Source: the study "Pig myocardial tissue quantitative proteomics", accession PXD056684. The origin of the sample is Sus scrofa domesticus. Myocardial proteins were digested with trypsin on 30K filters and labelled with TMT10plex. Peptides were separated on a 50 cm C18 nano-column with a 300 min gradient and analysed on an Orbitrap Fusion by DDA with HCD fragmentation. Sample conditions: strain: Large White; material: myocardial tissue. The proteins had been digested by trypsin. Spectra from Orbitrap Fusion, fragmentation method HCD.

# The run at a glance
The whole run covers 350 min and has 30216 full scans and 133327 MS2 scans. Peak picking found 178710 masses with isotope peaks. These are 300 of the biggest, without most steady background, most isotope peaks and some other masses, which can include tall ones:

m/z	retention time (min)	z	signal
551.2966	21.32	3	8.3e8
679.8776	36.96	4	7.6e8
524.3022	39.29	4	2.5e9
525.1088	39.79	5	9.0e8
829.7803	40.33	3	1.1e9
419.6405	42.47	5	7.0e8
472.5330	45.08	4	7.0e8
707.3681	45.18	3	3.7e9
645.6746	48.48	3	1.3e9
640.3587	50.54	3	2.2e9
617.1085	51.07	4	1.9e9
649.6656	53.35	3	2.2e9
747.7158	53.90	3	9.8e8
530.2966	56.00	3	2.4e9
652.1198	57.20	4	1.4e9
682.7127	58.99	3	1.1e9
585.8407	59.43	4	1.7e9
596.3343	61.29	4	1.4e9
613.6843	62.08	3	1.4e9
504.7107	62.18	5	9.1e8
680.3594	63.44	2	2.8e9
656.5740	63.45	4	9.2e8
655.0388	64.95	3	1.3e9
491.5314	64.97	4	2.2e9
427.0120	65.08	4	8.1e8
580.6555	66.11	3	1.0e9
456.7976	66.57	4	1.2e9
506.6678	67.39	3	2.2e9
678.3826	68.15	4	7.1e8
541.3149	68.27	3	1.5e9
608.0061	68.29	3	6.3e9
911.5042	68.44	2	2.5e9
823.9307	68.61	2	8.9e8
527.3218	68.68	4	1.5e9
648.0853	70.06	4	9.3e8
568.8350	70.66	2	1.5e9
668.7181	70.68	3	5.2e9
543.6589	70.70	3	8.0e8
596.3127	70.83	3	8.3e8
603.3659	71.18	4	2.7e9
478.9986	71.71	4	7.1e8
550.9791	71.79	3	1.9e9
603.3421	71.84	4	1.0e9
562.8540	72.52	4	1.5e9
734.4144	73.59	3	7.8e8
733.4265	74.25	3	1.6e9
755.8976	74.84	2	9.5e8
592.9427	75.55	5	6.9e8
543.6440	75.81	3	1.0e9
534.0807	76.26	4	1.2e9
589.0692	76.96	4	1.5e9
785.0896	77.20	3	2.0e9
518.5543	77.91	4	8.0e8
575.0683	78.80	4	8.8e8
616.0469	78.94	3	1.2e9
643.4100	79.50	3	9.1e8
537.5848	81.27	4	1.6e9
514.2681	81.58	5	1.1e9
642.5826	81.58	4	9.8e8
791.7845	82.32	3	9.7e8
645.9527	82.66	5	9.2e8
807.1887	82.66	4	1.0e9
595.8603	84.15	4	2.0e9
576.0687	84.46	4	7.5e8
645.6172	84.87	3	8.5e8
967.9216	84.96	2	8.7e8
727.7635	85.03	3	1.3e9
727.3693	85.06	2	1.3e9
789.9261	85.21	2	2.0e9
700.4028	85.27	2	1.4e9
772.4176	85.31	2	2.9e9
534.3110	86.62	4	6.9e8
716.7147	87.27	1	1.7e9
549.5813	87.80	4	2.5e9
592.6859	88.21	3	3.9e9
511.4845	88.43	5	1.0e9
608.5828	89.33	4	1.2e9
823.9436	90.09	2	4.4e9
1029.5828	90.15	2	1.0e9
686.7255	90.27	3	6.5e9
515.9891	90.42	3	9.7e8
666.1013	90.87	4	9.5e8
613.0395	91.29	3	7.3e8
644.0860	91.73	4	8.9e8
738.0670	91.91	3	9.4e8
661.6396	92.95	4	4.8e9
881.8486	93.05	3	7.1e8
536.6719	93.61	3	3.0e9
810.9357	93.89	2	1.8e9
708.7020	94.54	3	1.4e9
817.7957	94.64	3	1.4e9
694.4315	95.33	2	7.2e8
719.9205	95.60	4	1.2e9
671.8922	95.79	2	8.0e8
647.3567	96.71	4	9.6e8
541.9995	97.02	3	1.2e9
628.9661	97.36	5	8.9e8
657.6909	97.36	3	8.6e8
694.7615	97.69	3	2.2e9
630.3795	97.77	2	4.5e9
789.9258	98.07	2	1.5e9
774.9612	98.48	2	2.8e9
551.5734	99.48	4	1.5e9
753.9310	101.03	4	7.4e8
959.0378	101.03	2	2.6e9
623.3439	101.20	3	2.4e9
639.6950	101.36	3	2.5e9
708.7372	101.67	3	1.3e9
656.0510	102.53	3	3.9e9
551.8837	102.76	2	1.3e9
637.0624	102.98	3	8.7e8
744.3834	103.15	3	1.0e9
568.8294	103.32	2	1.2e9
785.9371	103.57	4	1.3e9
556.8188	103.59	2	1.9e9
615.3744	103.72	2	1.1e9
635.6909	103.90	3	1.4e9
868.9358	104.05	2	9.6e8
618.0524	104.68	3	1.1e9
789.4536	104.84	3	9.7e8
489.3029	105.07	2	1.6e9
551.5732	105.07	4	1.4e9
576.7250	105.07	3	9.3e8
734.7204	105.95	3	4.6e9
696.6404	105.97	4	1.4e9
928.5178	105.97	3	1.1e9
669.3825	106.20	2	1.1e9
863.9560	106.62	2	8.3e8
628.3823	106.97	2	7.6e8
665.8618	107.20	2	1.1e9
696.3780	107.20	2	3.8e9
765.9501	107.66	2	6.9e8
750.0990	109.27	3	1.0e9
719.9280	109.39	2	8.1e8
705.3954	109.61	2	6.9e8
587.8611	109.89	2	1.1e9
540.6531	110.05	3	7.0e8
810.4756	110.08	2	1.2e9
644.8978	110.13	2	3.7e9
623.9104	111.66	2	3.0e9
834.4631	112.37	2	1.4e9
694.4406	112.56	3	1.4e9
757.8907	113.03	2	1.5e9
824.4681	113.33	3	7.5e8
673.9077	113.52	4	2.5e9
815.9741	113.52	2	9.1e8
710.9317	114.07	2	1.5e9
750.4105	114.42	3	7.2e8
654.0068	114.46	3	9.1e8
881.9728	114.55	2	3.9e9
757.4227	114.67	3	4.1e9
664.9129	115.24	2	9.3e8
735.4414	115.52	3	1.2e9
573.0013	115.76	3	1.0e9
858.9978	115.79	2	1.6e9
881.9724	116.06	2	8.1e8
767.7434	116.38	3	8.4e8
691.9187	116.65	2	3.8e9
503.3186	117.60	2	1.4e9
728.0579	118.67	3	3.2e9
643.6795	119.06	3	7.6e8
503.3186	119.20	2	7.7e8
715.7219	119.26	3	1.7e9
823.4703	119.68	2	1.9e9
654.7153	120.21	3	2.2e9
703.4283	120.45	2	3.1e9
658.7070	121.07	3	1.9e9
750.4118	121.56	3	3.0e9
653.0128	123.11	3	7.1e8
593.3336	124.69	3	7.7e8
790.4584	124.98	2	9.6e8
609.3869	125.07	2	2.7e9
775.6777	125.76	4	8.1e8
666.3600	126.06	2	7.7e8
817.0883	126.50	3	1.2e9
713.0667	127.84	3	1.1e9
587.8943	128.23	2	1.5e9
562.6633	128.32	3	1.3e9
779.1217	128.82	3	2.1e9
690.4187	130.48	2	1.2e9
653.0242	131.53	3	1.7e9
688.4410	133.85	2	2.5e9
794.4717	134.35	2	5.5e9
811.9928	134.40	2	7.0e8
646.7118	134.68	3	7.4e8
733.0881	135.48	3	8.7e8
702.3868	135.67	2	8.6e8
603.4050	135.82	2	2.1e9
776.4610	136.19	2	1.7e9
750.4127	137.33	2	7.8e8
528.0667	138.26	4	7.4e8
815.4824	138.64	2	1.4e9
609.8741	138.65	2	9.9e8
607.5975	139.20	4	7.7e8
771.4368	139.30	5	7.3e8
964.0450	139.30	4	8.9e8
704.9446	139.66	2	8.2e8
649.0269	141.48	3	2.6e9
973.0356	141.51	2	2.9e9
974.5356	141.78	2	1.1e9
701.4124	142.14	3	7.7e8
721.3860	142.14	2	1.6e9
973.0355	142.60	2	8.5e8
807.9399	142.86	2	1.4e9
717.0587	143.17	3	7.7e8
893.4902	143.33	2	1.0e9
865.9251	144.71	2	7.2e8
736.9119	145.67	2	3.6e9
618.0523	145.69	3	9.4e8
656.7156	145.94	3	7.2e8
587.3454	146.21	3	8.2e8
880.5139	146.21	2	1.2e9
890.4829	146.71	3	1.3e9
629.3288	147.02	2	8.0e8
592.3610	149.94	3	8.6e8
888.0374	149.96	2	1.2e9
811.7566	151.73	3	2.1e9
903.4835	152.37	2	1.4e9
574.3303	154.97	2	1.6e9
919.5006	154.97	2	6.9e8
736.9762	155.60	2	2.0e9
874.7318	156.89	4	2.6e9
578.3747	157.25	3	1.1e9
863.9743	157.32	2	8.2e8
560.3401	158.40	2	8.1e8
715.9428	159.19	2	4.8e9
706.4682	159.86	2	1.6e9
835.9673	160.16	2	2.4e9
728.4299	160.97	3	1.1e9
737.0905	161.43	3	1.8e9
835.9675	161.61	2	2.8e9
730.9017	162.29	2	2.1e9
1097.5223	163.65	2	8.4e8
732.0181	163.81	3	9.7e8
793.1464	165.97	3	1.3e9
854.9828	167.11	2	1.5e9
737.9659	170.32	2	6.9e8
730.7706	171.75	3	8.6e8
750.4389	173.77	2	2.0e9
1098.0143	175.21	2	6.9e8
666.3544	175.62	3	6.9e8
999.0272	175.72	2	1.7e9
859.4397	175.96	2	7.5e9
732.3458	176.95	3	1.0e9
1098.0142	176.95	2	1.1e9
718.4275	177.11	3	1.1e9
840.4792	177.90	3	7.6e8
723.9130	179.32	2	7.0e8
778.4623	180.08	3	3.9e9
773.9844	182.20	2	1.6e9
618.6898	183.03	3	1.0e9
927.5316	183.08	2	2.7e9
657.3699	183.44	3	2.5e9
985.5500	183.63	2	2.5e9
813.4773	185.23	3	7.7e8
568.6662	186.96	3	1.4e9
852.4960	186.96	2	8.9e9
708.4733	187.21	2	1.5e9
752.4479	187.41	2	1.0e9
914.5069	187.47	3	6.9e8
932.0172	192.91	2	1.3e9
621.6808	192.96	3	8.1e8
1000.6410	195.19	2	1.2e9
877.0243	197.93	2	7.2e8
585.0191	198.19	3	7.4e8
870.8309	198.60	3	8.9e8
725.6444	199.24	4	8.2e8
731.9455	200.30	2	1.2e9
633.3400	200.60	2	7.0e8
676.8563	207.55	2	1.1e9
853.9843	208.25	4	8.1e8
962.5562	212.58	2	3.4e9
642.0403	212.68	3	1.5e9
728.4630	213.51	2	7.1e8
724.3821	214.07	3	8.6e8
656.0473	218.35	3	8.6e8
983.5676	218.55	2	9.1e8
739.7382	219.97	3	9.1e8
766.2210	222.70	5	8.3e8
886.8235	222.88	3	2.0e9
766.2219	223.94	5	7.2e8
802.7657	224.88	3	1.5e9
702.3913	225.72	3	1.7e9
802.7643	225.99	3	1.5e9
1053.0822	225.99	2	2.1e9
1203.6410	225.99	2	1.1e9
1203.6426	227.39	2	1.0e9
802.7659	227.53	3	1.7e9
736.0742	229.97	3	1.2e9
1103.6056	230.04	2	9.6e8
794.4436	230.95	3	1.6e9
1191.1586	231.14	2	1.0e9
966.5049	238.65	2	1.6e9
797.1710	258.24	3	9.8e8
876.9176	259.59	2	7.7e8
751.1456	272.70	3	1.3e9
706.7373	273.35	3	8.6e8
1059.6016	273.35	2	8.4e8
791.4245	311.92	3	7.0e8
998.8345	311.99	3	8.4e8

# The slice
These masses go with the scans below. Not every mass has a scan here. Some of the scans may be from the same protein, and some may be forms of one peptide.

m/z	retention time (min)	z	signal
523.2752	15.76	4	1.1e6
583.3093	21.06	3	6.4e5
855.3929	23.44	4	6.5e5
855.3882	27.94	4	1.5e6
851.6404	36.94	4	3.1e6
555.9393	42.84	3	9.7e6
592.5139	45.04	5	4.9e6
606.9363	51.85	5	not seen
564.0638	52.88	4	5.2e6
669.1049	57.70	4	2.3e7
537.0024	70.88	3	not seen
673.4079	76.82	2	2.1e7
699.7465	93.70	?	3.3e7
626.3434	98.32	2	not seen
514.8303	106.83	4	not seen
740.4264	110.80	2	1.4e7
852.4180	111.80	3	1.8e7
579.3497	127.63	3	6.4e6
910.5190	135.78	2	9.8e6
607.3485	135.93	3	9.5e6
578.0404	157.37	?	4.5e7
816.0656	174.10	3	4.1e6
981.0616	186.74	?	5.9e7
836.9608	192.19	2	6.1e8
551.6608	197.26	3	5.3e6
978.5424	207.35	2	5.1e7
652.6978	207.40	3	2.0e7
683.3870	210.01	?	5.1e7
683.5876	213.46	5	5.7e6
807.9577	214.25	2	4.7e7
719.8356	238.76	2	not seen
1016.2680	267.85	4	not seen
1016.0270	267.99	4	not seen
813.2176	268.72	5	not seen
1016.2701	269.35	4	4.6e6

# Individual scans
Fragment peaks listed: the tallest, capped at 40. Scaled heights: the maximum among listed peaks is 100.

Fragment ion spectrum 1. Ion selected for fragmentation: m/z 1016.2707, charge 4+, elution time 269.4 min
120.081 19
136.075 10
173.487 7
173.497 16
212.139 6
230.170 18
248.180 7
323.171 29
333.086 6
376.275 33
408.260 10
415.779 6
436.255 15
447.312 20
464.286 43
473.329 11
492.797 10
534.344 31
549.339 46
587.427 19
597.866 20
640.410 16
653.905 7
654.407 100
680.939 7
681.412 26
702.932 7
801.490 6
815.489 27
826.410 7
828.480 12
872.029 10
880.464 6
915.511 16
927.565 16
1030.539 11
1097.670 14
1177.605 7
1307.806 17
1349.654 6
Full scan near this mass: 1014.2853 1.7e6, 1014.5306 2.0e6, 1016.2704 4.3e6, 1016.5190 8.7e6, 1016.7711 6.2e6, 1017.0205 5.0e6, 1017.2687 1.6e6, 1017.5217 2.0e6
Assignments: 376.275 (y1 +K(+229.16)) | 447.312 (y2 +A) | 534.344 (y3 +S) | 681.412 (y4 +F) | 828.480 (y5 +F) | 915.511 (y6 +S) | 1030.539 (y7 +D) | 1177.605 (y8 +F) | 1349.654 (y10 +GD) | 587.427 (b1 +(+229.16)-K(+229.16)) | 927.565 (b4 +PQN(+0.98)) | 464.286 (b4++) | 492.797 (b5++ +G) | 1097.670 (b6 +I) | 549.339 (b6++) | 597.866 (b7++ +P) | 1307.806 (b8 +L) | 654.407 (b8++) | 702.932 (b9++ +P) | 815.489 (b11++ +PQ) | 872.029 (b12++ +I) | 323.171 (int. PPQ) | 333.086 (int. C(+57.02)GD) | 436.255 (int. LPPQ) | 120.081 (imm F) | 136.075 (imm Y) | 230.170 (intact tag)
Top hit: (+229.16)-K(+229.16)PQN(+0.98)GIPLPPQIFNEEQYC(+57.02)GDFDSFFSAK(+229.16)
Est. probability: 95%
Not ruled out: none in contention
Source protein: SH3 domain binding glutamate rich protein (A0A8D1BCT0)

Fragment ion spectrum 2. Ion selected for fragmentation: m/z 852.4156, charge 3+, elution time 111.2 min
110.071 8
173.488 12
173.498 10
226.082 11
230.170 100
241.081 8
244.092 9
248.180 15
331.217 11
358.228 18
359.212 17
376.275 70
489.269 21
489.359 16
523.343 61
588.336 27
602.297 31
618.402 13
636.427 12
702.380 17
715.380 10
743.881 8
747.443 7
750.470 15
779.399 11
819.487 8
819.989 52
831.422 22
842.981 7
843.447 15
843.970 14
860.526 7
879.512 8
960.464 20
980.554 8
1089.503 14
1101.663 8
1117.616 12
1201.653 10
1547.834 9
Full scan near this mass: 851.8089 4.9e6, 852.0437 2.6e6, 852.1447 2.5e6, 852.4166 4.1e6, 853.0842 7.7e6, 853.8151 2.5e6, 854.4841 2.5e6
Assignments: 376.275 (y1 +K(+229.16)) | 523.343 (y2 +F) | 636.427 (y3 +I) | 750.470 (y4 +N) | 879.512 (y5 +E) | 980.554 (y6 +T) | 358.228 (b1 +(+229.16)-Q) | 489.269 (b2 +M) | 588.336 (b3 +V) | 702.380 (b4 +N) | 831.422 (b5 +E) | 960.464 (b6 +E) | 1089.503 (b7 +E) | 226.082 (int. NE-H2O) | 244.092 (int. NE) | 230.170 (intact tag)
Top hit: (+229.16)-QMVNEEEENQDTENIFK(+229.16)
Est. probability: 99%
Not ruled out: none in contention
Source protein: Nexilin (NEXN, A0A4X1UPZ9)

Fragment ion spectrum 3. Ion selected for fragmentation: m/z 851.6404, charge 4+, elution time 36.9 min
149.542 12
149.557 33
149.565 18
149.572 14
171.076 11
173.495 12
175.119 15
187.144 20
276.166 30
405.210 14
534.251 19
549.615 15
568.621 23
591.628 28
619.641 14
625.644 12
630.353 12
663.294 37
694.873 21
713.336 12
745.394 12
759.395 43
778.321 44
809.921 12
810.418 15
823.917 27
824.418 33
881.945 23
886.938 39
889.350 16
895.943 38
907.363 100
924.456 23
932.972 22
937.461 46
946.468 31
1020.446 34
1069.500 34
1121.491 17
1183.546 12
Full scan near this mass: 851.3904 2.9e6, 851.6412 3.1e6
Assignments: 175.119 (y1 +R) | 276.166 (y2 +T) | 405.210 (y3 +E) | 534.251 (y4 +E) | 663.294 (y5 +E) | 778.321 (y6 +D) | 907.363 (y7 +E) | 1020.446 (y8 +I) | 1121.491 (y9 +T) | 630.353 (b6++) | 694.873 (b7++ +E) | 759.395 (b8++ +E) | 823.917 (b9++ +E) | 549.615 (b9+++) | 568.621 (b10+++ +G) | 895.943 (b11++ +S) | 946.468 (b12++ +T) | 1069.500 (b14++ +MN(+0.98)) | 713.336 (b14+++) | 889.350 (y7-H2O) | 886.938 (b11-H2O++) | 937.461 (b12-H2O++) | 1183.546 (b17-NH3++) | 824.418 (b9++ 13C)
Top hit: (+229.16)-K(+229.16)REEEEEEEGSTMN(+0.98)GSTIEDEEETR with an M+1 precursor
Est. probability: 90%
Not ruled out: none in contention
Source protein: Nexilin (NEXN, A0A4X1UPZ9)

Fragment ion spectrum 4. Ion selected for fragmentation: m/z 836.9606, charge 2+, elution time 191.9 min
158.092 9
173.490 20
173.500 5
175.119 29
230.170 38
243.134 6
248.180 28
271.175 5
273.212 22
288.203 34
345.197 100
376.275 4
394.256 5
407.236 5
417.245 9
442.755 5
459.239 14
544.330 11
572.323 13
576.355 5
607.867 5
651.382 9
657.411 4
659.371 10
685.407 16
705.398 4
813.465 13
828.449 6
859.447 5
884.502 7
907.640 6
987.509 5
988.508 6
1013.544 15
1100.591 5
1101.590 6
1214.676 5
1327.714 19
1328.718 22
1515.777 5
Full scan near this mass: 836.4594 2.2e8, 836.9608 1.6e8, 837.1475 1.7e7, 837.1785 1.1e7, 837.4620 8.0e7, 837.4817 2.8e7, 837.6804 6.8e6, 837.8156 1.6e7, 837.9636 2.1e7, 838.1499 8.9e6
Assignments: 175.119 (y1 +R) | 288.203 (y2 +L) | 1327.714 (y12) | 345.197 (b1 +(+229.16)-D) | 158.092 (y1-NH3) | 271.175 (y2-NH3) | 230.170 (intact tag) | 1328.718 (y12 13C)
Top hit: (+229.16)-DRARAEEAAGQLR with an M+1 precursor
Est. probability: 85%
Not ruled out: none in contention
Source protein: Retinol dehydrogenase 14 (RDH14, A0A8D1DLS4)

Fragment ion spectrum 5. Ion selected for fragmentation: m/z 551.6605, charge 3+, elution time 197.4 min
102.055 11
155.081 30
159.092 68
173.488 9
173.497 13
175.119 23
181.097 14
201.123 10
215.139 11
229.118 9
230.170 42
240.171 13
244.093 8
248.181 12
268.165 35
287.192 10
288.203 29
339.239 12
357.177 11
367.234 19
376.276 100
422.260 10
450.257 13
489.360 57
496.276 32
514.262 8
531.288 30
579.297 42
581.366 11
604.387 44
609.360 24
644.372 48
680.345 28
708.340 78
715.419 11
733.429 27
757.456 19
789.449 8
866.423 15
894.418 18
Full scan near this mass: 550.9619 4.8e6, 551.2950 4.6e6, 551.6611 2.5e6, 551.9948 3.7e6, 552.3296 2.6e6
Assignments: no assignments
Top hit: none found
Some peaks fit a peptide that may have been co-isolated: (+229.16)-GYEEWLLNEIR, 3+, precursor 550.96. Ions: 175.119 (y1) | 288.203 (y2) | 450.257 (b2) | 531.288 (y4) | 579.297 (b3) | 644.372 (y5) | 708.340 (b4) | 757.456 (y6) | 894.418 (b5)

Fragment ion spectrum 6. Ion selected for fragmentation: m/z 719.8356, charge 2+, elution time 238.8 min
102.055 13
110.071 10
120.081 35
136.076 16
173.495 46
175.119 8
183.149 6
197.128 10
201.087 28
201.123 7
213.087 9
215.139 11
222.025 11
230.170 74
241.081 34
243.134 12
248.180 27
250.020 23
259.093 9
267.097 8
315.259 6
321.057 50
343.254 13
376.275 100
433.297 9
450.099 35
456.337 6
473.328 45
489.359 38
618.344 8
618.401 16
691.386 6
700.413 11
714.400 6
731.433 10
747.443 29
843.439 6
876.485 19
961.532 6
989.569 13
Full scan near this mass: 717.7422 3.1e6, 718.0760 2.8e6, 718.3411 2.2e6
Assignments: 376.275 (y1 +K(+229.16)) | 489.359 (y2 +L) | 618.401 (y3 +E) | 747.443 (y4 +E) | 876.485 (y5 +E) | 102.055 (imm E) | 230.170 (intact tag)
Top hit: (+42.01)-MEEMEEELK(+229.16)
Est. probability: 99%
Not ruled out: none in contention
Source protein: E3 ubiquitin-protein ligase TRIM9 (TRIM9, A0A8D0PV30)

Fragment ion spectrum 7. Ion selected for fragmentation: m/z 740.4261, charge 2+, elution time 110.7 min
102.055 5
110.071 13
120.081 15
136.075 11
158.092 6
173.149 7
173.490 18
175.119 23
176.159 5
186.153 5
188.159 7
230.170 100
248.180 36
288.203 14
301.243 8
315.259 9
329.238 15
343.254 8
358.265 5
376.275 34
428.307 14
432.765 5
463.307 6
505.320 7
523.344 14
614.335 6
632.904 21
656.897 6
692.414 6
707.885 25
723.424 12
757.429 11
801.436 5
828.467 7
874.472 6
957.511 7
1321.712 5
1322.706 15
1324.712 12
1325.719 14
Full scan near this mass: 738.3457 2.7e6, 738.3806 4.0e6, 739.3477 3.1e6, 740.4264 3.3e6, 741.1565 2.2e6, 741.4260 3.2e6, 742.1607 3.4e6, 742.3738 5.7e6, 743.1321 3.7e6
Assignments: 376.275 (y1 +K(+229.16)) | 523.344 (y2 +F) | 723.424 (y4 +AE) | 757.429 (b4) | 828.467 (b5 +A) | 957.511 (b6 +E) | 358.265 (y1-H2O) | 102.055 (imm E) | 120.081 (imm F) | 230.170 (intact tag)
Top hit: (+229.16)-DALK(+100.02)AEFK(+229.16)
Est. probability: 90%
Not ruled out: none in contention
Source protein: ATP synthase F1 subunit epsilon (A0A8D0X6E8)

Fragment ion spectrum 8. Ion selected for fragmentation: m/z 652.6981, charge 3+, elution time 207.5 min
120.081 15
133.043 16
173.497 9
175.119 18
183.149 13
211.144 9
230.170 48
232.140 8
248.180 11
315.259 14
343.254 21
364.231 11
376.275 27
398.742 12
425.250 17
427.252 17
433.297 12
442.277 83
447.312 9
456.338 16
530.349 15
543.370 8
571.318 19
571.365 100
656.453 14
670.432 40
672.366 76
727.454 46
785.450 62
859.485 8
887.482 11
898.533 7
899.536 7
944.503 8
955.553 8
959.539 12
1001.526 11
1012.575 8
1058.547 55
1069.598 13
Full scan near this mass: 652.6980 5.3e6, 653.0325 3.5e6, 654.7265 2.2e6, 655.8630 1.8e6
Assignments: 175.119 (y1 +R) | 232.140 (y2 +G) | 442.277 (y4 +PL) | 571.318 (y5 +E) | 672.366 (y6 +T) | 785.450 (y7 +L) | 898.533 (y8 +L) | 955.553 (y9 +G) | 1012.575 (y10 +G) | 1069.598 (y11 +G) | 343.254 (b1 +(+229.16)-I) | 456.338 (b2 +L) | 571.365 (b3 +D) | 670.432 (b4 +V) | 727.454 (b5 +G) | 887.482 (b6 +C(+57.02)) | 944.503 (b7 +G) | 1001.526 (b8 +G) | 1058.547 (b9 +G) | 425.250 (y4-NH3) | 315.259 (a1) | 543.370 (a3) | 859.485 (a6) | 183.149 (int. PL-CO) | 211.144 (int. PL) | 133.043 (imm C(cam)) | 230.170 (intact tag) | 899.536 (y8 13C)
Top hit: (+229.16)-ILDVGC(+57.02)GGGLLTEPLGR
Est. probability: 99%
Not ruled out: none in contention
Source protein: Ubiquinone biosynthesis O-methyltransferase, mitochondrial (COQ3, A0A8D1H6H0)

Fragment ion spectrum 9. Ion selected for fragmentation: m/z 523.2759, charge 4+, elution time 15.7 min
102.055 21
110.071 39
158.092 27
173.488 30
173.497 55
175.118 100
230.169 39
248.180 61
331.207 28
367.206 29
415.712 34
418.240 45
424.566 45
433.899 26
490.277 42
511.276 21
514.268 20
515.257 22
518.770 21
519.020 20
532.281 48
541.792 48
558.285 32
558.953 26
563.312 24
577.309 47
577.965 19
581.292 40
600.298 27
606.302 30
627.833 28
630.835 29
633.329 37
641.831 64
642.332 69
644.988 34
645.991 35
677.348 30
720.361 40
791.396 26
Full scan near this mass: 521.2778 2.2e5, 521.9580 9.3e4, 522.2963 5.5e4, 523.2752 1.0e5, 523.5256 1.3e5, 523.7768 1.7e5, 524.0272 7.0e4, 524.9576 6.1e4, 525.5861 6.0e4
Assignments: 175.118 (y1 +R) | 331.207 (y3 +GV) | 418.240 (y4 +S) | 532.281 (y5 +N) | 633.329 (y6 +T) | 720.361 (y7 +S) | 791.396 (y8 +A) | 630.835 (y12++) | 558.953 (y15+++ +REE) | 415.712 (b5++) | 367.206 (b7+++ +LR) | 433.899 (b9+++ +AE) | 558.285 (b13+++) | 606.302 (b15+++ +SG) | 158.092 (y1-NH3) | 514.268 (y5-H2O) | 515.257 (y5-NH3) | 541.792 (b7-NH3++) | 577.309 (b8-NH3++) | 641.831 (b9-NH3++) | 677.348 (b10-NH3++) | 518.770 (parent-H2O++++) | 519.020 (parent-NH3++++) | 102.055 (imm E) | 230.169 (intact tag) | 642.332 (b9-NH3++ 13C)
Top hit: (+229.16)-GEREELRAEASTNSGVR
Est. probability: 99%
Not ruled out: none in contention
Source protein: Ubiquinone biosynthesis O-methyltransferase, mitochondrial (COQ3, A0A8D1H6H0)

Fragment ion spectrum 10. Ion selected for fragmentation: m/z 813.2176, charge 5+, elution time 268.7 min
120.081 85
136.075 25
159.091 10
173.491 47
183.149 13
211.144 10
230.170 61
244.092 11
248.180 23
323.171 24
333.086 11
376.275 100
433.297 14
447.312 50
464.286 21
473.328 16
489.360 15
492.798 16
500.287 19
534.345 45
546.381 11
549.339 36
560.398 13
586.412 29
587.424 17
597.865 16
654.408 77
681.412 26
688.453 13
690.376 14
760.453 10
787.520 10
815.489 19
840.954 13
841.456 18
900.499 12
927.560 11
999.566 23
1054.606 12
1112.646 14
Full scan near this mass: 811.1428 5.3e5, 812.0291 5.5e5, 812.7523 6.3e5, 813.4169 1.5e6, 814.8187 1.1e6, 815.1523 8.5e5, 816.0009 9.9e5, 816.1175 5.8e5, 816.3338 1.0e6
Same neutral mass as scan 1, at another charge. Recurring here: scan 1's b6++, b7++, b8++, b11++, y1, y2, y3 and y4.
Assignments: 376.275 (y1 +K(+229.16)) | 447.312 (y2 +A) | 534.345 (y3 +S) | 681.412 (y4 +F) | 587.424 (b1 +(+229.16)-K(+229.16)) | 927.560 (b4 +PQN(+0.98)) | 464.286 (b4++) | 492.798 (b5++ +G) | 549.339 (b6++ +I) | 597.865 (b7++ +P) | 654.408 (b8++ +L) | 815.489 (b11++ +PPQ) | 183.149 (int. IP-CO) | 211.144 (int. IP) | 244.092 (int. QN(+0.98)) | 323.171 (int. PPQ) | 333.086 (int. C(+57.02)GD) | 120.081 (imm F) | 136.075 (imm Y) | 230.170 (intact tag)
Top hit: (+229.16)-K(+229.16)PQN(+0.98)GIPLPPQIFNEEQYC(+57.02)GDFDSFFSAK(+229.16)
Est. probability: 85%
Not ruled out: none in contention
Source protein: SH3 domain binding glutamate rich protein (A0A8D1BCT0)

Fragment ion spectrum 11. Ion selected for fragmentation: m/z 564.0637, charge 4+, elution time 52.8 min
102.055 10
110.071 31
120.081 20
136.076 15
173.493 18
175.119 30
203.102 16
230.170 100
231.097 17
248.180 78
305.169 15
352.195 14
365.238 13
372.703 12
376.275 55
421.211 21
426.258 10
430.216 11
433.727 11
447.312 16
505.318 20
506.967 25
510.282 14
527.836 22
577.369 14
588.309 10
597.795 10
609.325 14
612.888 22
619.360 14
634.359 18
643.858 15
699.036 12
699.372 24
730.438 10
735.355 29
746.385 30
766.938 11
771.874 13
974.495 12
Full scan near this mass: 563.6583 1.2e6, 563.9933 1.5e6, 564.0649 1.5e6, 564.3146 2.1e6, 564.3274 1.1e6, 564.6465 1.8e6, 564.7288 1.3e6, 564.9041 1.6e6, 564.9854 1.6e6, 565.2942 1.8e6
Assignments: 376.275 (y1 +K(+229.16)) | 505.318 (y2 +E) | 634.359 (y3 +E) | 426.258 (y6+++ +K(+229.16)ER) | 506.967 (y8+++ +LE) | 735.355 (b4) | 102.055 (imm E) | 120.081 (imm F) | 230.170 (intact tag)
Top hit: (+229.16)-NFEDLEK(+229.16)EREEK(+229.16)
Est. probability: 90%
Not ruled out: none in contention
Source protein: Nexilin (NEXN, A0A4X1UPZ9)

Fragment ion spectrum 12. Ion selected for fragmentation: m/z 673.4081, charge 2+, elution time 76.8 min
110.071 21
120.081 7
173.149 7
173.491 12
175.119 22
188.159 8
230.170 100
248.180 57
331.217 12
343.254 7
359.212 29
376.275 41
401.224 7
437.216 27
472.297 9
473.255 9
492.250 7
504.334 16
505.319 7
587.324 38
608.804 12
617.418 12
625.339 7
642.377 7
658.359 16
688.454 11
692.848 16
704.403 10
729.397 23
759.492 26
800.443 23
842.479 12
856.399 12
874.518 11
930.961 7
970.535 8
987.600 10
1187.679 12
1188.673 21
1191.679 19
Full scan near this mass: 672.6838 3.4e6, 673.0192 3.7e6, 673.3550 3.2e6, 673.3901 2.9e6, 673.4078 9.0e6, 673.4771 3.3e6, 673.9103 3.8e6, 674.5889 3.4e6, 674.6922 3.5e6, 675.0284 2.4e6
Assignments: 376.275 (y1 +K(+229.16)) | 504.334 (y2 +Q) | 617.418 (y3 +L) | 688.454 (y4 +A) | 759.492 (y5 +A) | 874.518 (y6 +D) | 987.600 (y7 +I) | 359.212 (b1 +(+229.16)-E) | 472.297 (b2 +I) | 587.324 (b3 +D) | 658.359 (b4 +A) | 729.397 (b5 +A) | 842.479 (b6 +L) | 970.535 (b7 +Q) | 331.217 (a1) | 230.170 (intact tag)
Top hit: (+229.16)-EIDAALQK(+229.16)
Est. probability: 99%
Not ruled out: none in contention
Source protein: Nexilin (NEXN, A0A4X1UPZ9)

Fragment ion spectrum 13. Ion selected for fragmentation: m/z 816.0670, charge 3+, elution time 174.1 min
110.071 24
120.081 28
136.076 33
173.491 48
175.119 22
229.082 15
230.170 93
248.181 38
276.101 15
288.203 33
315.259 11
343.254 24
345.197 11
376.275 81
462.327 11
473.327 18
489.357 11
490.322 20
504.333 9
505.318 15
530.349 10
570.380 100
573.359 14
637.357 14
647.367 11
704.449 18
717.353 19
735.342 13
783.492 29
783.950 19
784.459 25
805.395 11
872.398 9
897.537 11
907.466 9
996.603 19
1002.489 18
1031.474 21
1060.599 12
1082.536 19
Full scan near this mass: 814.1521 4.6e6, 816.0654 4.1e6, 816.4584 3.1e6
Assignments: 175.119 (y1 +R) | 288.203 (y2 +L) | 735.342 (y6) | 872.398 (y7 +H) | 1082.536 (y9 +PL) | 717.353 (b3 +(+229.16)-WWD) | 1031.474 (b6 +EQG) | 110.071 (imm H) | 136.076 (imm Y) | 230.170 (intact tag)
Top hit: (+229.16)-WWDEQGVYAPLHSMNDLR
Est. probability: 90%
Not ruled out: none in contention
Source protein: Ubiquinone biosynthesis O-methyltransferase, mitochondrial (COQ3, A0A8D1H6H0)

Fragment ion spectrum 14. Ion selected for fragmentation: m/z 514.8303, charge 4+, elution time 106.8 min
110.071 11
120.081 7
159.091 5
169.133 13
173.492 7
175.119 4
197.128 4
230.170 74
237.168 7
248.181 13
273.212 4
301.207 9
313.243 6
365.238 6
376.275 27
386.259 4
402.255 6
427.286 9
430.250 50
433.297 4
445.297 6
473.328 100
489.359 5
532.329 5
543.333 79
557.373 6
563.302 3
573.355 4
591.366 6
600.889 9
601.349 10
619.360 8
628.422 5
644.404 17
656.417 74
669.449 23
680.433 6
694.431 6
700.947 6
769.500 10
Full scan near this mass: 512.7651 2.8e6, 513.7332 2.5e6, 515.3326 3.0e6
Assignments: 376.275 (y1 +K(+229.16)) | 473.328 (y2 +P) | 237.168 (y2++) | 669.449 (y4 +PV) | 557.373 (y6++ +SK(+229.16)) | 600.889 (y7++ +S) | 644.404 (y8++ +S) | 700.947 (y9++ +L) | 301.207 (b1 +(+229.16)-A) | 430.250 (b2 +E) | 543.333 (b3 +I) | 656.417 (b4 +L) | 769.500 (b5 +L) | 694.431 (b9++) | 273.212 (a1) | 402.255 (a2) | 628.422 (a4) | 169.133 (int. PV-CO) | 197.128 (int. PV) | 427.286 (int. SK(+229.16)-H2O) | 445.297 (int. SK(+229.16)) | 532.329 (int. SSK(+229.16)) | 619.360 (int. SSSK(+229.16)) | 230.170 (intact tag)
Top hit: (+229.16)-AEILLSSSK(+229.16)PVPK(+229.16)
Est. probability: 99%
Not ruled out: none in contention
Source protein: Nexilin (NEXN, A0A4X1UPZ9)

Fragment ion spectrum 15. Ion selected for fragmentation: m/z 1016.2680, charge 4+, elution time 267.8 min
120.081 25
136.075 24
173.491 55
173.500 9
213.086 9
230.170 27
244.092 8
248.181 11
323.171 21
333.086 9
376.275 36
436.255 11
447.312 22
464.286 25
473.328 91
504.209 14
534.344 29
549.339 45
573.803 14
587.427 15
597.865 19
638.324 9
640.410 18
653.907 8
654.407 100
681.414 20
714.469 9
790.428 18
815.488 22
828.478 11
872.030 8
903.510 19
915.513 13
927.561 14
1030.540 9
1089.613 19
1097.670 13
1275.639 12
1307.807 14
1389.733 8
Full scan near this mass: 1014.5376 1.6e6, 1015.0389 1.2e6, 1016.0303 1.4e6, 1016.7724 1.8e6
The same neutral mass as scan 10, in a different charge state. The peaks in common include scan 10's b6++, b7++, b8++, b11++, y1, y2, y3 and y4.
Assignments: 376.275 (y1 +K(+229.16)) | 447.312 (y2 +A) | 534.344 (y3 +S) | 681.414 (y4 +F) | 828.478 (y5 +F) | 915.513 (y6 +S) | 1030.540 (y7 +D) | 587.427 (b1 +(+229.16)-K(+229.16)) | 927.561 (b4 +PQN(+0.98)) | 464.286 (b4++) | 1097.670 (b6 +GI) | 549.339 (b6++) | 597.865 (b7++ +P) | 1307.807 (b8 +L) | 654.407 (b8++) | 815.488 (b11++ +PPQ) | 872.030 (b12++ +I) | 244.092 (int. QN(+0.98)) | 323.171 (int. PPQ) | 333.086 (int. C(+57.02)GD) | 436.255 (int. LPPQ) | 120.081 (imm F) | 136.075 (imm Y) | 230.170 (intact tag)
Top hit: (+229.16)-K(+229.16)PQN(+0.98)GIPLPPQIFNEEQYC(+57.02)GDFDSFFSAK(+229.16)
Est. probability: 95%
Not ruled out: none in contention
Source protein: SH3 domain binding glutamate rich protein (A0A8D1BCT0)

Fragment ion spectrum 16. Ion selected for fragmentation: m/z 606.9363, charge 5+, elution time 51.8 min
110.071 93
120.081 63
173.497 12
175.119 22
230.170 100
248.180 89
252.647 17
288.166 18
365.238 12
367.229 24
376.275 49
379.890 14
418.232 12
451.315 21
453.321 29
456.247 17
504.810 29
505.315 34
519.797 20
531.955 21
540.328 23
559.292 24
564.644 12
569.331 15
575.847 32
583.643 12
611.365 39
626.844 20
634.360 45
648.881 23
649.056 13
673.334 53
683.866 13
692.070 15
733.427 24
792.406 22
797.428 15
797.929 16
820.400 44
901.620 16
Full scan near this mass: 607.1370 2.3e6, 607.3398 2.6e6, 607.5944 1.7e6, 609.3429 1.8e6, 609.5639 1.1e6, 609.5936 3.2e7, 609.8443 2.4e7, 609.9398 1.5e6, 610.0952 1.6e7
Assignments: 376.275 (y1 +K(+229.16)) | 901.620 (y4 +PAK(+229.16)) | 451.315 (y4++) | 453.321 (y6+++ +VK(+229.16)) | 649.056 (y11+++) | 692.070 (y12+++ +E) | 559.292 (b3 +(+229.16)-EAE) | 673.334 (b4 +N) | 820.400 (b5 +F) | 792.406 (a5) | 110.071 (imm H) | 120.081 (imm F) | 230.170 (intact tag)
Top hit: (+229.16)-EAENFHEEEDVDVK(+229.16)PAK(+229.16)K(+229.16)
Est. probability: 90%
Not ruled out: none in contention
Source protein: Nexilin (NEXN, A0A4X1UPZ9)

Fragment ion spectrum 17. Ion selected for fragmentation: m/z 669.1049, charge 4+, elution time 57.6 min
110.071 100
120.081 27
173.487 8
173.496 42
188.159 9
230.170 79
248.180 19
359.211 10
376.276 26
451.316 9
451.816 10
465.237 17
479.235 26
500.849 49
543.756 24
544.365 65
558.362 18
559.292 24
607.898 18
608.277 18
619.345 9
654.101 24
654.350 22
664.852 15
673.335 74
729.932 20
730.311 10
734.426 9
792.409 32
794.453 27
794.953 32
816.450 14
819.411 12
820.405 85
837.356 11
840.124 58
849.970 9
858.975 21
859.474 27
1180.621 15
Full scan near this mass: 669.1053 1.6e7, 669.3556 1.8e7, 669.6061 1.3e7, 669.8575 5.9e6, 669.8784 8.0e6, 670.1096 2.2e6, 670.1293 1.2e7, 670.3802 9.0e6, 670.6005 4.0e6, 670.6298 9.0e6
Compared with scan 16, this peptide measures about 357.25 Da lighter. The peaks in common include scan 16's b3, b4, b5 and y1. Moved by the same mass: scan 16's y4 to 544.365 (y3 here).
Assignments: 376.276 (y1 +K(+229.16)) | 544.365 (y3 +PA) | 451.316 (y4++ +K(+229.16)) | 500.849 (y5++ +V) | 558.362 (y6++ +D) | 607.898 (y7++ +V) | 729.932 (y9++ +ED) | 794.453 (y10++ +E) | 858.975 (y11++ +E) | 359.211 (b1 +(+229.16)-E) | 559.292 (b3 +AE) | 673.335 (b4 +N) | 820.405 (b5 +F) | 479.235 (b6++ +H) | 543.756 (b7++ +E) | 608.277 (b8++ +E) | 730.311 (b10++ +ED) | 837.356 (b12++ +VD) | 849.970 (y11-H2O++) | 792.409 (a5) | 664.852 (parent-NH3++++) | 110.071 (imm H) | 120.081 (imm F) | 230.170 (intact tag) | 451.816 (y4++ 13C) | 794.953 (y10++ 13C) | 859.474 (y11++ 13C)
Top hit: (+229.16)-EAENFHEEEDVDVK(+229.16)PAK(+229.16)
Est. probability: 99%
Not ruled out: none in contention
Source protein: Nexilin (NEXN, A0A4X1UPZ9)

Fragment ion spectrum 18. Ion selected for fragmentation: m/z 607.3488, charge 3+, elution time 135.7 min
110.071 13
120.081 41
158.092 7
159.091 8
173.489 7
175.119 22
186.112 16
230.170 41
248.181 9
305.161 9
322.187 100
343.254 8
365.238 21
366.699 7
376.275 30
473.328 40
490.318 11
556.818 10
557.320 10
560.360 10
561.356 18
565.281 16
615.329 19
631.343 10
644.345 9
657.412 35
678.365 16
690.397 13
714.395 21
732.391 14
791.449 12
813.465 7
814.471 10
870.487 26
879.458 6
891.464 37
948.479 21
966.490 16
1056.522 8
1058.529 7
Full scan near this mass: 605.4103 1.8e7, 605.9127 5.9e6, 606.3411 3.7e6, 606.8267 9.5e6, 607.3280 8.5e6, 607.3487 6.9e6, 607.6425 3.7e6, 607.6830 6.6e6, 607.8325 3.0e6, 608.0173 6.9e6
Assignments: 376.275 (y1 +K(+229.16)) | 490.318 (y2 +N) | 561.356 (y3 +A) | 690.397 (y4 +E) | 615.329 (b3 +(+229.16)-QQE) | 714.395 (b4 +V) | 813.465 (b5 +V) | 870.487 (b6 +G) | 120.081 (imm F) | 230.170 (intact tag)
Top hit: (+229.16)-QQEVVGFLEANK(+229.16)
Est. probability: 99%
Not ruled out: none in contention
Source protein: SH3 domain binding glutamate rich protein (A0A8D1BCT0)

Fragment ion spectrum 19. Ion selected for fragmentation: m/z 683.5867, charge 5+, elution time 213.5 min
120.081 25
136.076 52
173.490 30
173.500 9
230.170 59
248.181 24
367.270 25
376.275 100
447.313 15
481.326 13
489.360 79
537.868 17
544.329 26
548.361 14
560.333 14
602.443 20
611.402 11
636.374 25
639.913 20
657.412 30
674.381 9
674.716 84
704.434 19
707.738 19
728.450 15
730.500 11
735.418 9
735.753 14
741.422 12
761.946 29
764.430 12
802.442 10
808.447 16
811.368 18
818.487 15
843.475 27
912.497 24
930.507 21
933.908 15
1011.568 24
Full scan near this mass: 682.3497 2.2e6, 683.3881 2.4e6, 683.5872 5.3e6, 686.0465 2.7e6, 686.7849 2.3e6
Assignments: no assignments
Top hit: no peptide assigned
Some peaks fit a peptide that may have been co-isolated: (+229.16)-LGGSLADSYLDEGFLLDK(+229.16)K(+229.16), 4+, precursor 682.89. Ions: 376.275 (y1) | 544.329 (b4) | 657.412 (b5) | 728.450 (b6) | 843.475 (b7) | 930.507 (b8)

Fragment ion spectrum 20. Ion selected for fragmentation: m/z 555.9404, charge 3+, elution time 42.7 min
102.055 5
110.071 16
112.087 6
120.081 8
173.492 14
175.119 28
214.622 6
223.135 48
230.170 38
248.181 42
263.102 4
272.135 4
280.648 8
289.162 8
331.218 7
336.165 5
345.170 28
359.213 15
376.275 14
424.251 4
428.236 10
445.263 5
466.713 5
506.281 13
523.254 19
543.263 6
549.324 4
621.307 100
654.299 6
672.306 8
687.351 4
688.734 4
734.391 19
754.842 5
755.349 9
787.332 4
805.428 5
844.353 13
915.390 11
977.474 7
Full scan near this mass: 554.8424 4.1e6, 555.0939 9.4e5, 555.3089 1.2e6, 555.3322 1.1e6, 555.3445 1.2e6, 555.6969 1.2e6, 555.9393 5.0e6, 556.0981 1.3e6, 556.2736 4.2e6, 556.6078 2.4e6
Assignments: 175.119 (y1 +R) | 331.218 (y2 +R) | 445.263 (y3 +N) | 223.135 (y3++) | 280.648 (y4++ +D) | 345.170 (y5++ +E) | 466.713 (y8++ +AGD) | 523.254 (y9++ +I) | 654.299 (y11++ +FD) | 359.213 (b1 +(+229.16)-E) | 506.281 (b2 +F) | 621.307 (b3 +D) | 734.391 (b4 +I) | 805.428 (b5 +A) | 977.474 (b7 +GD) | 428.236 (y3-NH3) | 214.622 (y3-NH3++) | 543.263 (y4-NH3) | 272.135 (y4-NH3++) | 672.306 (y5-NH3) | 336.165 (y5-H2O++) | 787.332 (y6-NH3) | 844.353 (y7-NH3) | 915.390 (y8-NH3) | 263.102 (int. FD) | 102.055 (imm E) | 112.087 (imm R-NH3) | 120.081 (imm F) | 230.170 (intact tag)
Top hit: (+229.16)-EFDIAGDEDNRR
Est. probability: 99%
Not ruled out: none in contention
Source protein: SH3 domain binding glutamate rich protein (A0A8D1BCT0)

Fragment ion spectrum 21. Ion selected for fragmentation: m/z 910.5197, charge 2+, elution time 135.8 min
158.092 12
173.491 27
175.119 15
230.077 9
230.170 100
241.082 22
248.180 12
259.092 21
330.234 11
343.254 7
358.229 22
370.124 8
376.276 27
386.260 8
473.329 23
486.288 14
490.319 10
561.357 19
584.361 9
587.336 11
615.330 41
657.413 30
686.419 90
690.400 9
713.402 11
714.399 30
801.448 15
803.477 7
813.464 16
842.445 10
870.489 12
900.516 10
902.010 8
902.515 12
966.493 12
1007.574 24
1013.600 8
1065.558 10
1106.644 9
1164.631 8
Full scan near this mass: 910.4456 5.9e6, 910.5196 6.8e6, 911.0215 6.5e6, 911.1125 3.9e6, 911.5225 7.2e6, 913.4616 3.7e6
The same neutral mass as scan 18, at another charge and at about the same time. Shared peaks include that scan's b3, b4, b5, b6, y1, y2, y3 and y4.
Assignments: 376.276 (y1 +K(+229.16)) | 490.319 (y2 +N) | 561.357 (y3 +A) | 690.400 (y4 +E) | 803.477 (y5 +L) | 1007.574 (y7 +GF) | 1106.644 (y8 +V) | 358.229 (b1 +(+229.16)-Q) | 486.288 (b2 +Q) | 615.330 (b3 +E) | 714.399 (b4 +V) | 813.464 (b5 +V) | 870.489 (b6 +G) | 330.234 (a1) | 587.336 (a3) | 902.010 (parent-NH3++) | 230.170 (intact tag) | 902.515 (parent-NH3++ 13C)
Top hit: (+229.16)-QQEVVGFLEANK(+229.16)
Est. probability: 99%
Not ruled out: none in contention
Source protein: SH3 domain binding glutamate rich protein (A0A8D1BCT0)

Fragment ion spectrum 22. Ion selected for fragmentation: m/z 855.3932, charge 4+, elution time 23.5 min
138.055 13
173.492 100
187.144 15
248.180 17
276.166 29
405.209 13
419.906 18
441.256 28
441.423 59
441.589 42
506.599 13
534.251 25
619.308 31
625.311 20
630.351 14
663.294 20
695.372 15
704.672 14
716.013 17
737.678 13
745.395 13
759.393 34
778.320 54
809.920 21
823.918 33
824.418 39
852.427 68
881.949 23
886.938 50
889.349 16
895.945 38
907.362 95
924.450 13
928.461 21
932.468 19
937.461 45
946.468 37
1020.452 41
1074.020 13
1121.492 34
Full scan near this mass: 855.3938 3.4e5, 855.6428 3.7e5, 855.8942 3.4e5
Assignments: 276.166 (y2 +TR) | 405.209 (y3 +E) | 534.251 (y4 +E) | 663.294 (y5 +E) | 778.320 (y6 +D) | 907.362 (y7 +E) | 1020.452 (y8 +I) | 1121.492 (y9 +T) | 630.351 (b6++) | 759.393 (b8++ +EE) | 506.599 (b8+++) | 823.918 (b9++ +E) | 852.427 (b10++ +G) | 895.945 (b11++ +S) | 946.468 (b12++ +T) | 889.349 (y7-H2O) | 886.938 (b11-H2O++) | 937.461 (b12-H2O++) | 824.418 (b9++ 13C)
Top hit: (+229.16)-K(+229.16)REEEEEEEGSTM(+15.99)NGSTIEDEEETR with an M+1 precursor
Est. probability: 98%
Not ruled out: none in contention
Source protein: Nexilin (NEXN, A0A4X1UPZ9)

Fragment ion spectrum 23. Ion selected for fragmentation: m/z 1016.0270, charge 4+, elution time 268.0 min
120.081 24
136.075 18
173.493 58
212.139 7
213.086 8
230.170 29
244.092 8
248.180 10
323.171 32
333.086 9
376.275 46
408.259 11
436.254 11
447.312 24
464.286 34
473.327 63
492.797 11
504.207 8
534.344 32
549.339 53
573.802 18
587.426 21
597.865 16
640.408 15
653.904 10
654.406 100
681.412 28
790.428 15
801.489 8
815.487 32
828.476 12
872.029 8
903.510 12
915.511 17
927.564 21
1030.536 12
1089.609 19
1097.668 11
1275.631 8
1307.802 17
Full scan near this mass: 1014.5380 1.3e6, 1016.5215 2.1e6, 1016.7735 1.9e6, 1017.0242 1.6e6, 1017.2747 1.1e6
Against scan 15, the neutral mass is about 0.96 Da lighter. Recurring here: that scan's b1, y1, y2, y3, y4, y5, y6 and y7.
Assignments: 376.275 (y1 +K(+229.16)) | 447.312 (y2 +A) | 534.344 (y3 +S) | 681.412 (y4 +F) | 828.476 (y5 +F) | 915.511 (y6 +S) | 1030.536 (y7 +D) | 587.426 (b1 +(+229.16)-K(+229.16)) | 323.171 (int. PPQ) | 333.086 (int. C(+57.02)GD) | 436.254 (int. LPPQ) | 120.081 (imm F) | 136.075 (imm Y) | 230.170 (intact tag)
Top hit: (+229.16)-K(+229.16)PQNGIPLPPQIFNEEQYC(+57.02)GDFDSFFSAK(+229.16)
Est. probability: 90%
Not ruled out: none in contention
Source protein: SH3 domain binding glutamate rich protein (A0A8D1BCT0)

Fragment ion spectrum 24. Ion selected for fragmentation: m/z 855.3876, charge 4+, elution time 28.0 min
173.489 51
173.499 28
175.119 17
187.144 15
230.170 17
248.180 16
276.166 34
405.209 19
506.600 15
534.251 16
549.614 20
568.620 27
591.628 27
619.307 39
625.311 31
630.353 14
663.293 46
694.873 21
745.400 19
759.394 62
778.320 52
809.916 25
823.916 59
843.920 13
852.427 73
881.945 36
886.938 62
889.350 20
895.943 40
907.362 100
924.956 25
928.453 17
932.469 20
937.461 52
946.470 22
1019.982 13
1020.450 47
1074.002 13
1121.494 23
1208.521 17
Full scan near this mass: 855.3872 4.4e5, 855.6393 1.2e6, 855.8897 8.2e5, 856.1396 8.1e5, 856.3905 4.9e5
Assignments: 175.119 (y1 +R) | 276.166 (y2 +T) | 405.209 (y3 +E) | 534.251 (y4 +E) | 663.293 (y5 +E) | 778.320 (y6 +D) | 907.362 (y7 +E) | 1020.450 (y8 +I) | 1121.494 (y9 +T) | 1208.521 (y10 +S) | 630.353 (b6++) | 694.873 (b7++ +E) | 759.394 (b8++ +E) | 506.600 (b8+++) | 823.916 (b9++ +E) | 549.614 (b9+++) | 852.427 (b10++ +G) | 568.620 (b10+++) | 895.943 (b11++ +S) | 946.470 (b12++ +T) | 1019.982 (b13++ +M(+15.99)) | 889.350 (y7-H2O) | 843.920 (b10-NH3++) | 886.938 (b11-H2O++) | 937.461 (b12-H2O++) | 230.170 (intact tag)
Top hit: (+229.16)-K(+229.16)REEEEEEEGSTM(+15.99)N(+0.98)GSTIEDEEETR
Est. probability: 85%
Not ruled out: none in contention
Source protein: Nexilin (NEXN, A0A4X1UPZ9)

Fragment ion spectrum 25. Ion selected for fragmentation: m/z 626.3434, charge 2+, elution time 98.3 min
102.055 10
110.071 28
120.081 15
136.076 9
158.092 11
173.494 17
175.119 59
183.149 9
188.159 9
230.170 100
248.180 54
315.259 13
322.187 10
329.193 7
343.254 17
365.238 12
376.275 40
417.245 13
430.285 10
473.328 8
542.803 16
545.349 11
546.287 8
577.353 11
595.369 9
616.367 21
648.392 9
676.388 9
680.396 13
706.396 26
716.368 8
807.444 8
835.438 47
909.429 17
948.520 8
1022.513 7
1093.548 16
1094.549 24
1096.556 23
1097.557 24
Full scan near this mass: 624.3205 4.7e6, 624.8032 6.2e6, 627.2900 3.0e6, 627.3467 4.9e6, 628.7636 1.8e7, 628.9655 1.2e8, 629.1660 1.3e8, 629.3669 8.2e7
Assignments: 175.119 (y1 +R) | 417.245 (y3 +IE) | 546.287 (y4 +E) | 909.429 (y7 +SFE) | 343.254 (b1 +(+229.16)-L) | 430.285 (b2 +S) | 577.353 (b3 +F) | 706.396 (b4 +E) | 835.438 (b5 +E) | 948.520 (b6 +I) | 158.092 (y1-NH3) | 315.259 (a1) | 807.444 (a5) | 102.055 (imm E) | 120.081 (imm F) | 230.170 (intact tag)
Top hit: (+229.16)-LSFEEIER
Est. probability: 99%
Not ruled out: none in contention
Source protein: Nexilin (NEXN, A0A4X1UPZ9)

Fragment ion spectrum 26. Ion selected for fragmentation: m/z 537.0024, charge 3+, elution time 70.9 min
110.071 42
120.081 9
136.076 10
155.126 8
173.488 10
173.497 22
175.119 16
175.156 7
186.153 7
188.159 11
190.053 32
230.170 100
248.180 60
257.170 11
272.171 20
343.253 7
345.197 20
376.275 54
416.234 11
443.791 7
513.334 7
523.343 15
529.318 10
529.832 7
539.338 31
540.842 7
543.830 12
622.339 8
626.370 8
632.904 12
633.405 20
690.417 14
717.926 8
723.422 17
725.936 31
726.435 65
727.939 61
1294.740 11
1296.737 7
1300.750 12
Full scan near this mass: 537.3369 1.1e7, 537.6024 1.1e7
Relative to scan 7, this peptide measures about 129.15 Da heavier. The peaks in common include scan 7's y1, y2 and y4.
Assignments: 376.275 (y1 +K(+229.16)) | 523.343 (y2 +F) | 723.422 (y4 +AE) | 540.842 (y5++ +K(+229.16)) | 632.904 (y7++ +AL) | 345.197 (b1 +(+229.16)-D) | 416.234 (b2 +A) | 529.318 (b3 +L) | 443.791 (b4++ +K(+229.16)) | 543.830 (b6++ +AE) | 120.081 (imm F) | 230.170 (intact tag)
Top hit: (+229.16)-DALK(+229.16)AEFK(+229.16)
Est. probability: 99%
Not ruled out: none in contention
Source protein: ATP synthase F1 subunit epsilon (A0A8D0X6E8)

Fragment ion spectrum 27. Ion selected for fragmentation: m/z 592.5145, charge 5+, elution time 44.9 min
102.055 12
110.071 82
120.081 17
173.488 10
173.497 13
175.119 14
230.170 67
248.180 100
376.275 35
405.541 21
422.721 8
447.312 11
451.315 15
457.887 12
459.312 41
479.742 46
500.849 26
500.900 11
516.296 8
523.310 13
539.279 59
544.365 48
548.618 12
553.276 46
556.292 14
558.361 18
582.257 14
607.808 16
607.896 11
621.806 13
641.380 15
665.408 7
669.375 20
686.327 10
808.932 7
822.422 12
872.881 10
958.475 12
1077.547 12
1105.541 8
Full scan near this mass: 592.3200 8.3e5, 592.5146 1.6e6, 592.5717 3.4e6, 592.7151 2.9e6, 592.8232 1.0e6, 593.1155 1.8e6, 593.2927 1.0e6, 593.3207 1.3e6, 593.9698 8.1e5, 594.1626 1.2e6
Relative to scan 17, this peptide measures about 285.15 Da heavier. The peaks in common include scan 17's y1, y3, y4++, y5++, y6++ and y7++. Shifted by that mass, divided by the ion's charge: that scan's b4 to 958.475 (b6 here), b5 to 1105.541 (b7 here), b6++ to 621.806 (b8++ here), b7++ to 686.327 (b9++ here), b10++ to 872.881 (b12++ here).
Assignments: 376.275 (y1 +K(+229.16)) | 447.312 (y2 +A) | 544.365 (y3 +P) | 451.315 (y4++ +K(+229.16)) | 500.849 (y5++ +V) | 558.361 (y6++ +D) | 607.896 (y7++ +V) | 665.408 (y8++ +D) | 422.721 (b5++) | 958.475 (b6 +N) | 479.742 (b6++) | 1105.541 (b7 +F) | 553.276 (b7++) | 621.806 (b8++ +H) | 686.327 (b9++ +E) | 457.887 (b9+++) | 500.900 (b10+++ +E) | 872.881 (b12++ +ED) | 582.257 (b12+++) | 1077.547 (a7) | 102.055 (imm E) | 110.071 (imm H) | 120.081 (imm F) | 230.170 (intact tag)
Top hit: (+229.16)-EREAENFHEEEDVDVK(+229.16)PAK(+229.16)
Est. probability: 99%
Not ruled out: none in contention
Source protein: Nexilin (NEXN, A0A4X1UPZ9)

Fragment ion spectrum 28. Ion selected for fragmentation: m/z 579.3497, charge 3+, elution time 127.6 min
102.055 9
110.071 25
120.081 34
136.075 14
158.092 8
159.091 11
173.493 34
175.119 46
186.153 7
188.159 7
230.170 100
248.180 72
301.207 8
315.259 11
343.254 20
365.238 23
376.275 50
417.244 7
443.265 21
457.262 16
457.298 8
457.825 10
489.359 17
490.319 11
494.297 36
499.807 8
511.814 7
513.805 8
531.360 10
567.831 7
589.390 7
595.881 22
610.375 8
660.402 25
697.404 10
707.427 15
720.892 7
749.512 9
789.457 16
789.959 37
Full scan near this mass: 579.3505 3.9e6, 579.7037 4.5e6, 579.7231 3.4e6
Assignments: 175.119 (y1 +R) | 417.244 (y3 +LE) | 697.404 (y9++) | 343.254 (b1 +(+229.16)-L) | 457.825 (b4++ +K(+229.16)LT) | 531.360 (b5++ +F) | 595.881 (b6++ +E) | 660.402 (b7++ +E) | 158.092 (y1-NH3) | 315.259 (a1) | 102.055 (imm E) | 120.081 (imm F) | 230.170 (intact tag)
Top hit: (+229.16)-LK(+229.16)LTFEELER
Est. probability: 99%
Not ruled out: none in contention
Source protein: Nexilin (NEXN, A0A4X1UPZ9)

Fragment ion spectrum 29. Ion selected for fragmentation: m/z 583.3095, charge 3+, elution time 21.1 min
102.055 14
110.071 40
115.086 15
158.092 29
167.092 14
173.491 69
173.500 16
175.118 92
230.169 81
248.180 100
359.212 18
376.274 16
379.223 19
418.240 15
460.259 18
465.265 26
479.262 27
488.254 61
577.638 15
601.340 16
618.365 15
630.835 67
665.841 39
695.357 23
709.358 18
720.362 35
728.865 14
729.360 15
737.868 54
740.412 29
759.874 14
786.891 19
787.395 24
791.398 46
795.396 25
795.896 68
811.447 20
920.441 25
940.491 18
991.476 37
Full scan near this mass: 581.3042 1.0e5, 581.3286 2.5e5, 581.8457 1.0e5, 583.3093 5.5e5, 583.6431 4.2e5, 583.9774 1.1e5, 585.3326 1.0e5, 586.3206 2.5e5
Relative to scan 9, the neutral mass is about 342.17 Da lighter. Recurring here: that scan's y1, y4, y7, y8 and y12++.
Assignments: 175.118 (y1 +R) | 418.240 (y4 +SGV) | 720.362 (y7 +STN) | 791.398 (y8 +A) | 920.441 (y9 +E) | 991.476 (y10 +A) | 630.835 (y12++ +LR) | 695.357 (y13++ +E) | 359.212 (b1 +(+229.16)-E) | 488.254 (b2 +E) | 601.340 (b3 +L) | 379.223 (b4++ +R) | 479.262 (b6++ +AE) | 665.841 (b10++) | 709.358 (b11++ +S) | 737.868 (b12++ +G) | 787.395 (b13++ +V) | 158.092 (y1-NH3) | 740.412 (b4-NH3) | 811.447 (b5-NH3) | 940.491 (b6-NH3) | 728.865 (b12-H2O++) | 729.360 (b12-NH3++) | 460.259 (a2) | 577.638 (parent-NH3+++) | 102.055 (imm E) | 230.169 (intact tag)
Top hit: (+229.16)-EELRAEASTNSGVR
Est. probability: 99%
Not ruled out: none in contention
Source protein: Ubiquinone biosynthesis O-methyltransferase, mitochondrial (COQ3, A0A8D1H6H0)

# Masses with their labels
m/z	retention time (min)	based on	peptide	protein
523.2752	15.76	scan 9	(+229.16)-GEREELRAEASTNSGVR	COQ3
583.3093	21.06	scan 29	(+229.16)-EELRAEASTNSGVR	COQ3
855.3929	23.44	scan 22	(+229.16)-K(+229.16)REEEEEEEGSTM(+15.99)NGSTIEDEEETR with an M+1 precursor	NEXN
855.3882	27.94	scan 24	(+229.16)-K(+229.16)REEEEEEEGSTM(+15.99)N(+0.98)GSTIEDEEETR	NEXN
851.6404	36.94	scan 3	(+229.16)-K(+229.16)REEEEEEEGSTMN(+0.98)GSTIEDEEETR with an M+1 precursor	NEXN
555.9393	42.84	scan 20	(+229.16)-EFDIAGDEDNRR	SH3 domain binding glutamate rich protein (A0A8D1BCT0)
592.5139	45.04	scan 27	(+229.16)-EREAENFHEEEDVDVK(+229.16)PAK(+229.16)	NEXN
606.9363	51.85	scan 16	(+229.16)-EAENFHEEEDVDVK(+229.16)PAK(+229.16)K(+229.16)	NEXN
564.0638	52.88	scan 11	(+229.16)-NFEDLEK(+229.16)EREEK(+229.16)	NEXN
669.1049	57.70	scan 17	(+229.16)-EAENFHEEEDVDVK(+229.16)PAK(+229.16)	NEXN
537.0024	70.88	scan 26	(+229.16)-DALK(+229.16)AEFK(+229.16)	ATP synthase F1 subunit epsilon (A0A8D0X6E8)
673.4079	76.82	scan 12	(+229.16)-EIDAALQK(+229.16)	NEXN
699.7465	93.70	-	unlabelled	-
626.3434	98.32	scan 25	(+229.16)-LSFEEIER	NEXN
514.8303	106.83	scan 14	(+229.16)-AEILLSSSK(+229.16)PVPK(+229.16)	NEXN
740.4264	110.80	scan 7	(+229.16)-DALK(+100.02)AEFK(+229.16)	ATP synthase F1 subunit epsilon (A0A8D0X6E8)
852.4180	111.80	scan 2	(+229.16)-QMVNEEEENQDTENIFK(+229.16)	NEXN
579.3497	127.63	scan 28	(+229.16)-LK(+229.16)LTFEELER	NEXN
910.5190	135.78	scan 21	(+229.16)-QQEVVGFLEANK(+229.16)	SH3 domain binding glutamate rich protein (A0A8D1BCT0)
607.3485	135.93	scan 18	(+229.16)-QQEVVGFLEANK(+229.16)	SH3 domain binding glutamate rich protein (A0A8D1BCT0)
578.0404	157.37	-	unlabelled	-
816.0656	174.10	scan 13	(+229.16)-WWDEQGVYAPLHSMNDLR	COQ3
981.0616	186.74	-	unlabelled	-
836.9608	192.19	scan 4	(+229.16)-DRARAEEAAGQLR with an M+1 precursor	RDH14
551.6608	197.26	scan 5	unlabelled	-
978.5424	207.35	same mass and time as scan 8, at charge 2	(+229.16)-ILDVGC(+57.02)GGGLLTEPLGR	COQ3
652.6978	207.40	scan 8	(+229.16)-ILDVGC(+57.02)GGGLLTEPLGR	COQ3
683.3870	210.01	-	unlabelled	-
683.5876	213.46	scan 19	unlabelled	-
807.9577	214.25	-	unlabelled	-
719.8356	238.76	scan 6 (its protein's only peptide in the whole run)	(+42.01)-MEEMEEELK(+229.16)	TRIM9 (rests on one peptide)
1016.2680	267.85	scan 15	(+229.16)-K(+229.16)PQN(+0.98)GIPLPPQIFNEEQYC(+57.02)GDFDSFFSAK(+229.16)	SH3 domain binding glutamate rich protein (A0A8D1BCT0)
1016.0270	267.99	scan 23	(+229.16)-K(+229.16)PQNGIPLPPQIFNEEQYC(+57.02)GDFDSFFSAK(+229.16)	SH3 domain binding glutamate rich protein (A0A8D1BCT0)
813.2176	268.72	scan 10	(+229.16)-K(+229.16)PQN(+0.98)GIPLPPQIFNEEQYC(+57.02)GDFDSFFSAK(+229.16)	SH3 domain binding glutamate rich protein (A0A8D1BCT0)
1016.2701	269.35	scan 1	(+229.16)-K(+229.16)PQN(+0.98)GIPLPPQIFNEEQYC(+57.02)GDFDSFFSAK(+229.16)	SH3 domain binding glutamate rich protein (A0A8D1BCT0)

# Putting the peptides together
- Scans 1, 10, 15, 18, 20, 21 and 23: 3 peptides of SH3 domain binding glutamate rich protein (A0A8D1BCT0). These scans cover residues 20-31, 36-47 and 58-86 of its 297 residues.
- Scans 2, 3, 11, 12, 14, 16, 17, 22, 24, 25, 27 and 28: 10 peptides of Nexilin (NEXN, A0A4X1UPZ9). These scans cover residues 49-61, 228-239, 287-296, 327-343, 352-359, 523-542 and 586-618 of its 716 residues.
- Scans 8, 9, 13 and 29: 4 peptides of Ubiquinone biosynthesis O-methyltransferase, mitochondrial (COQ3, A0A8D1H6H0). These scans cover residues 144-161, 187-203 and 384-400 of its 405 residues.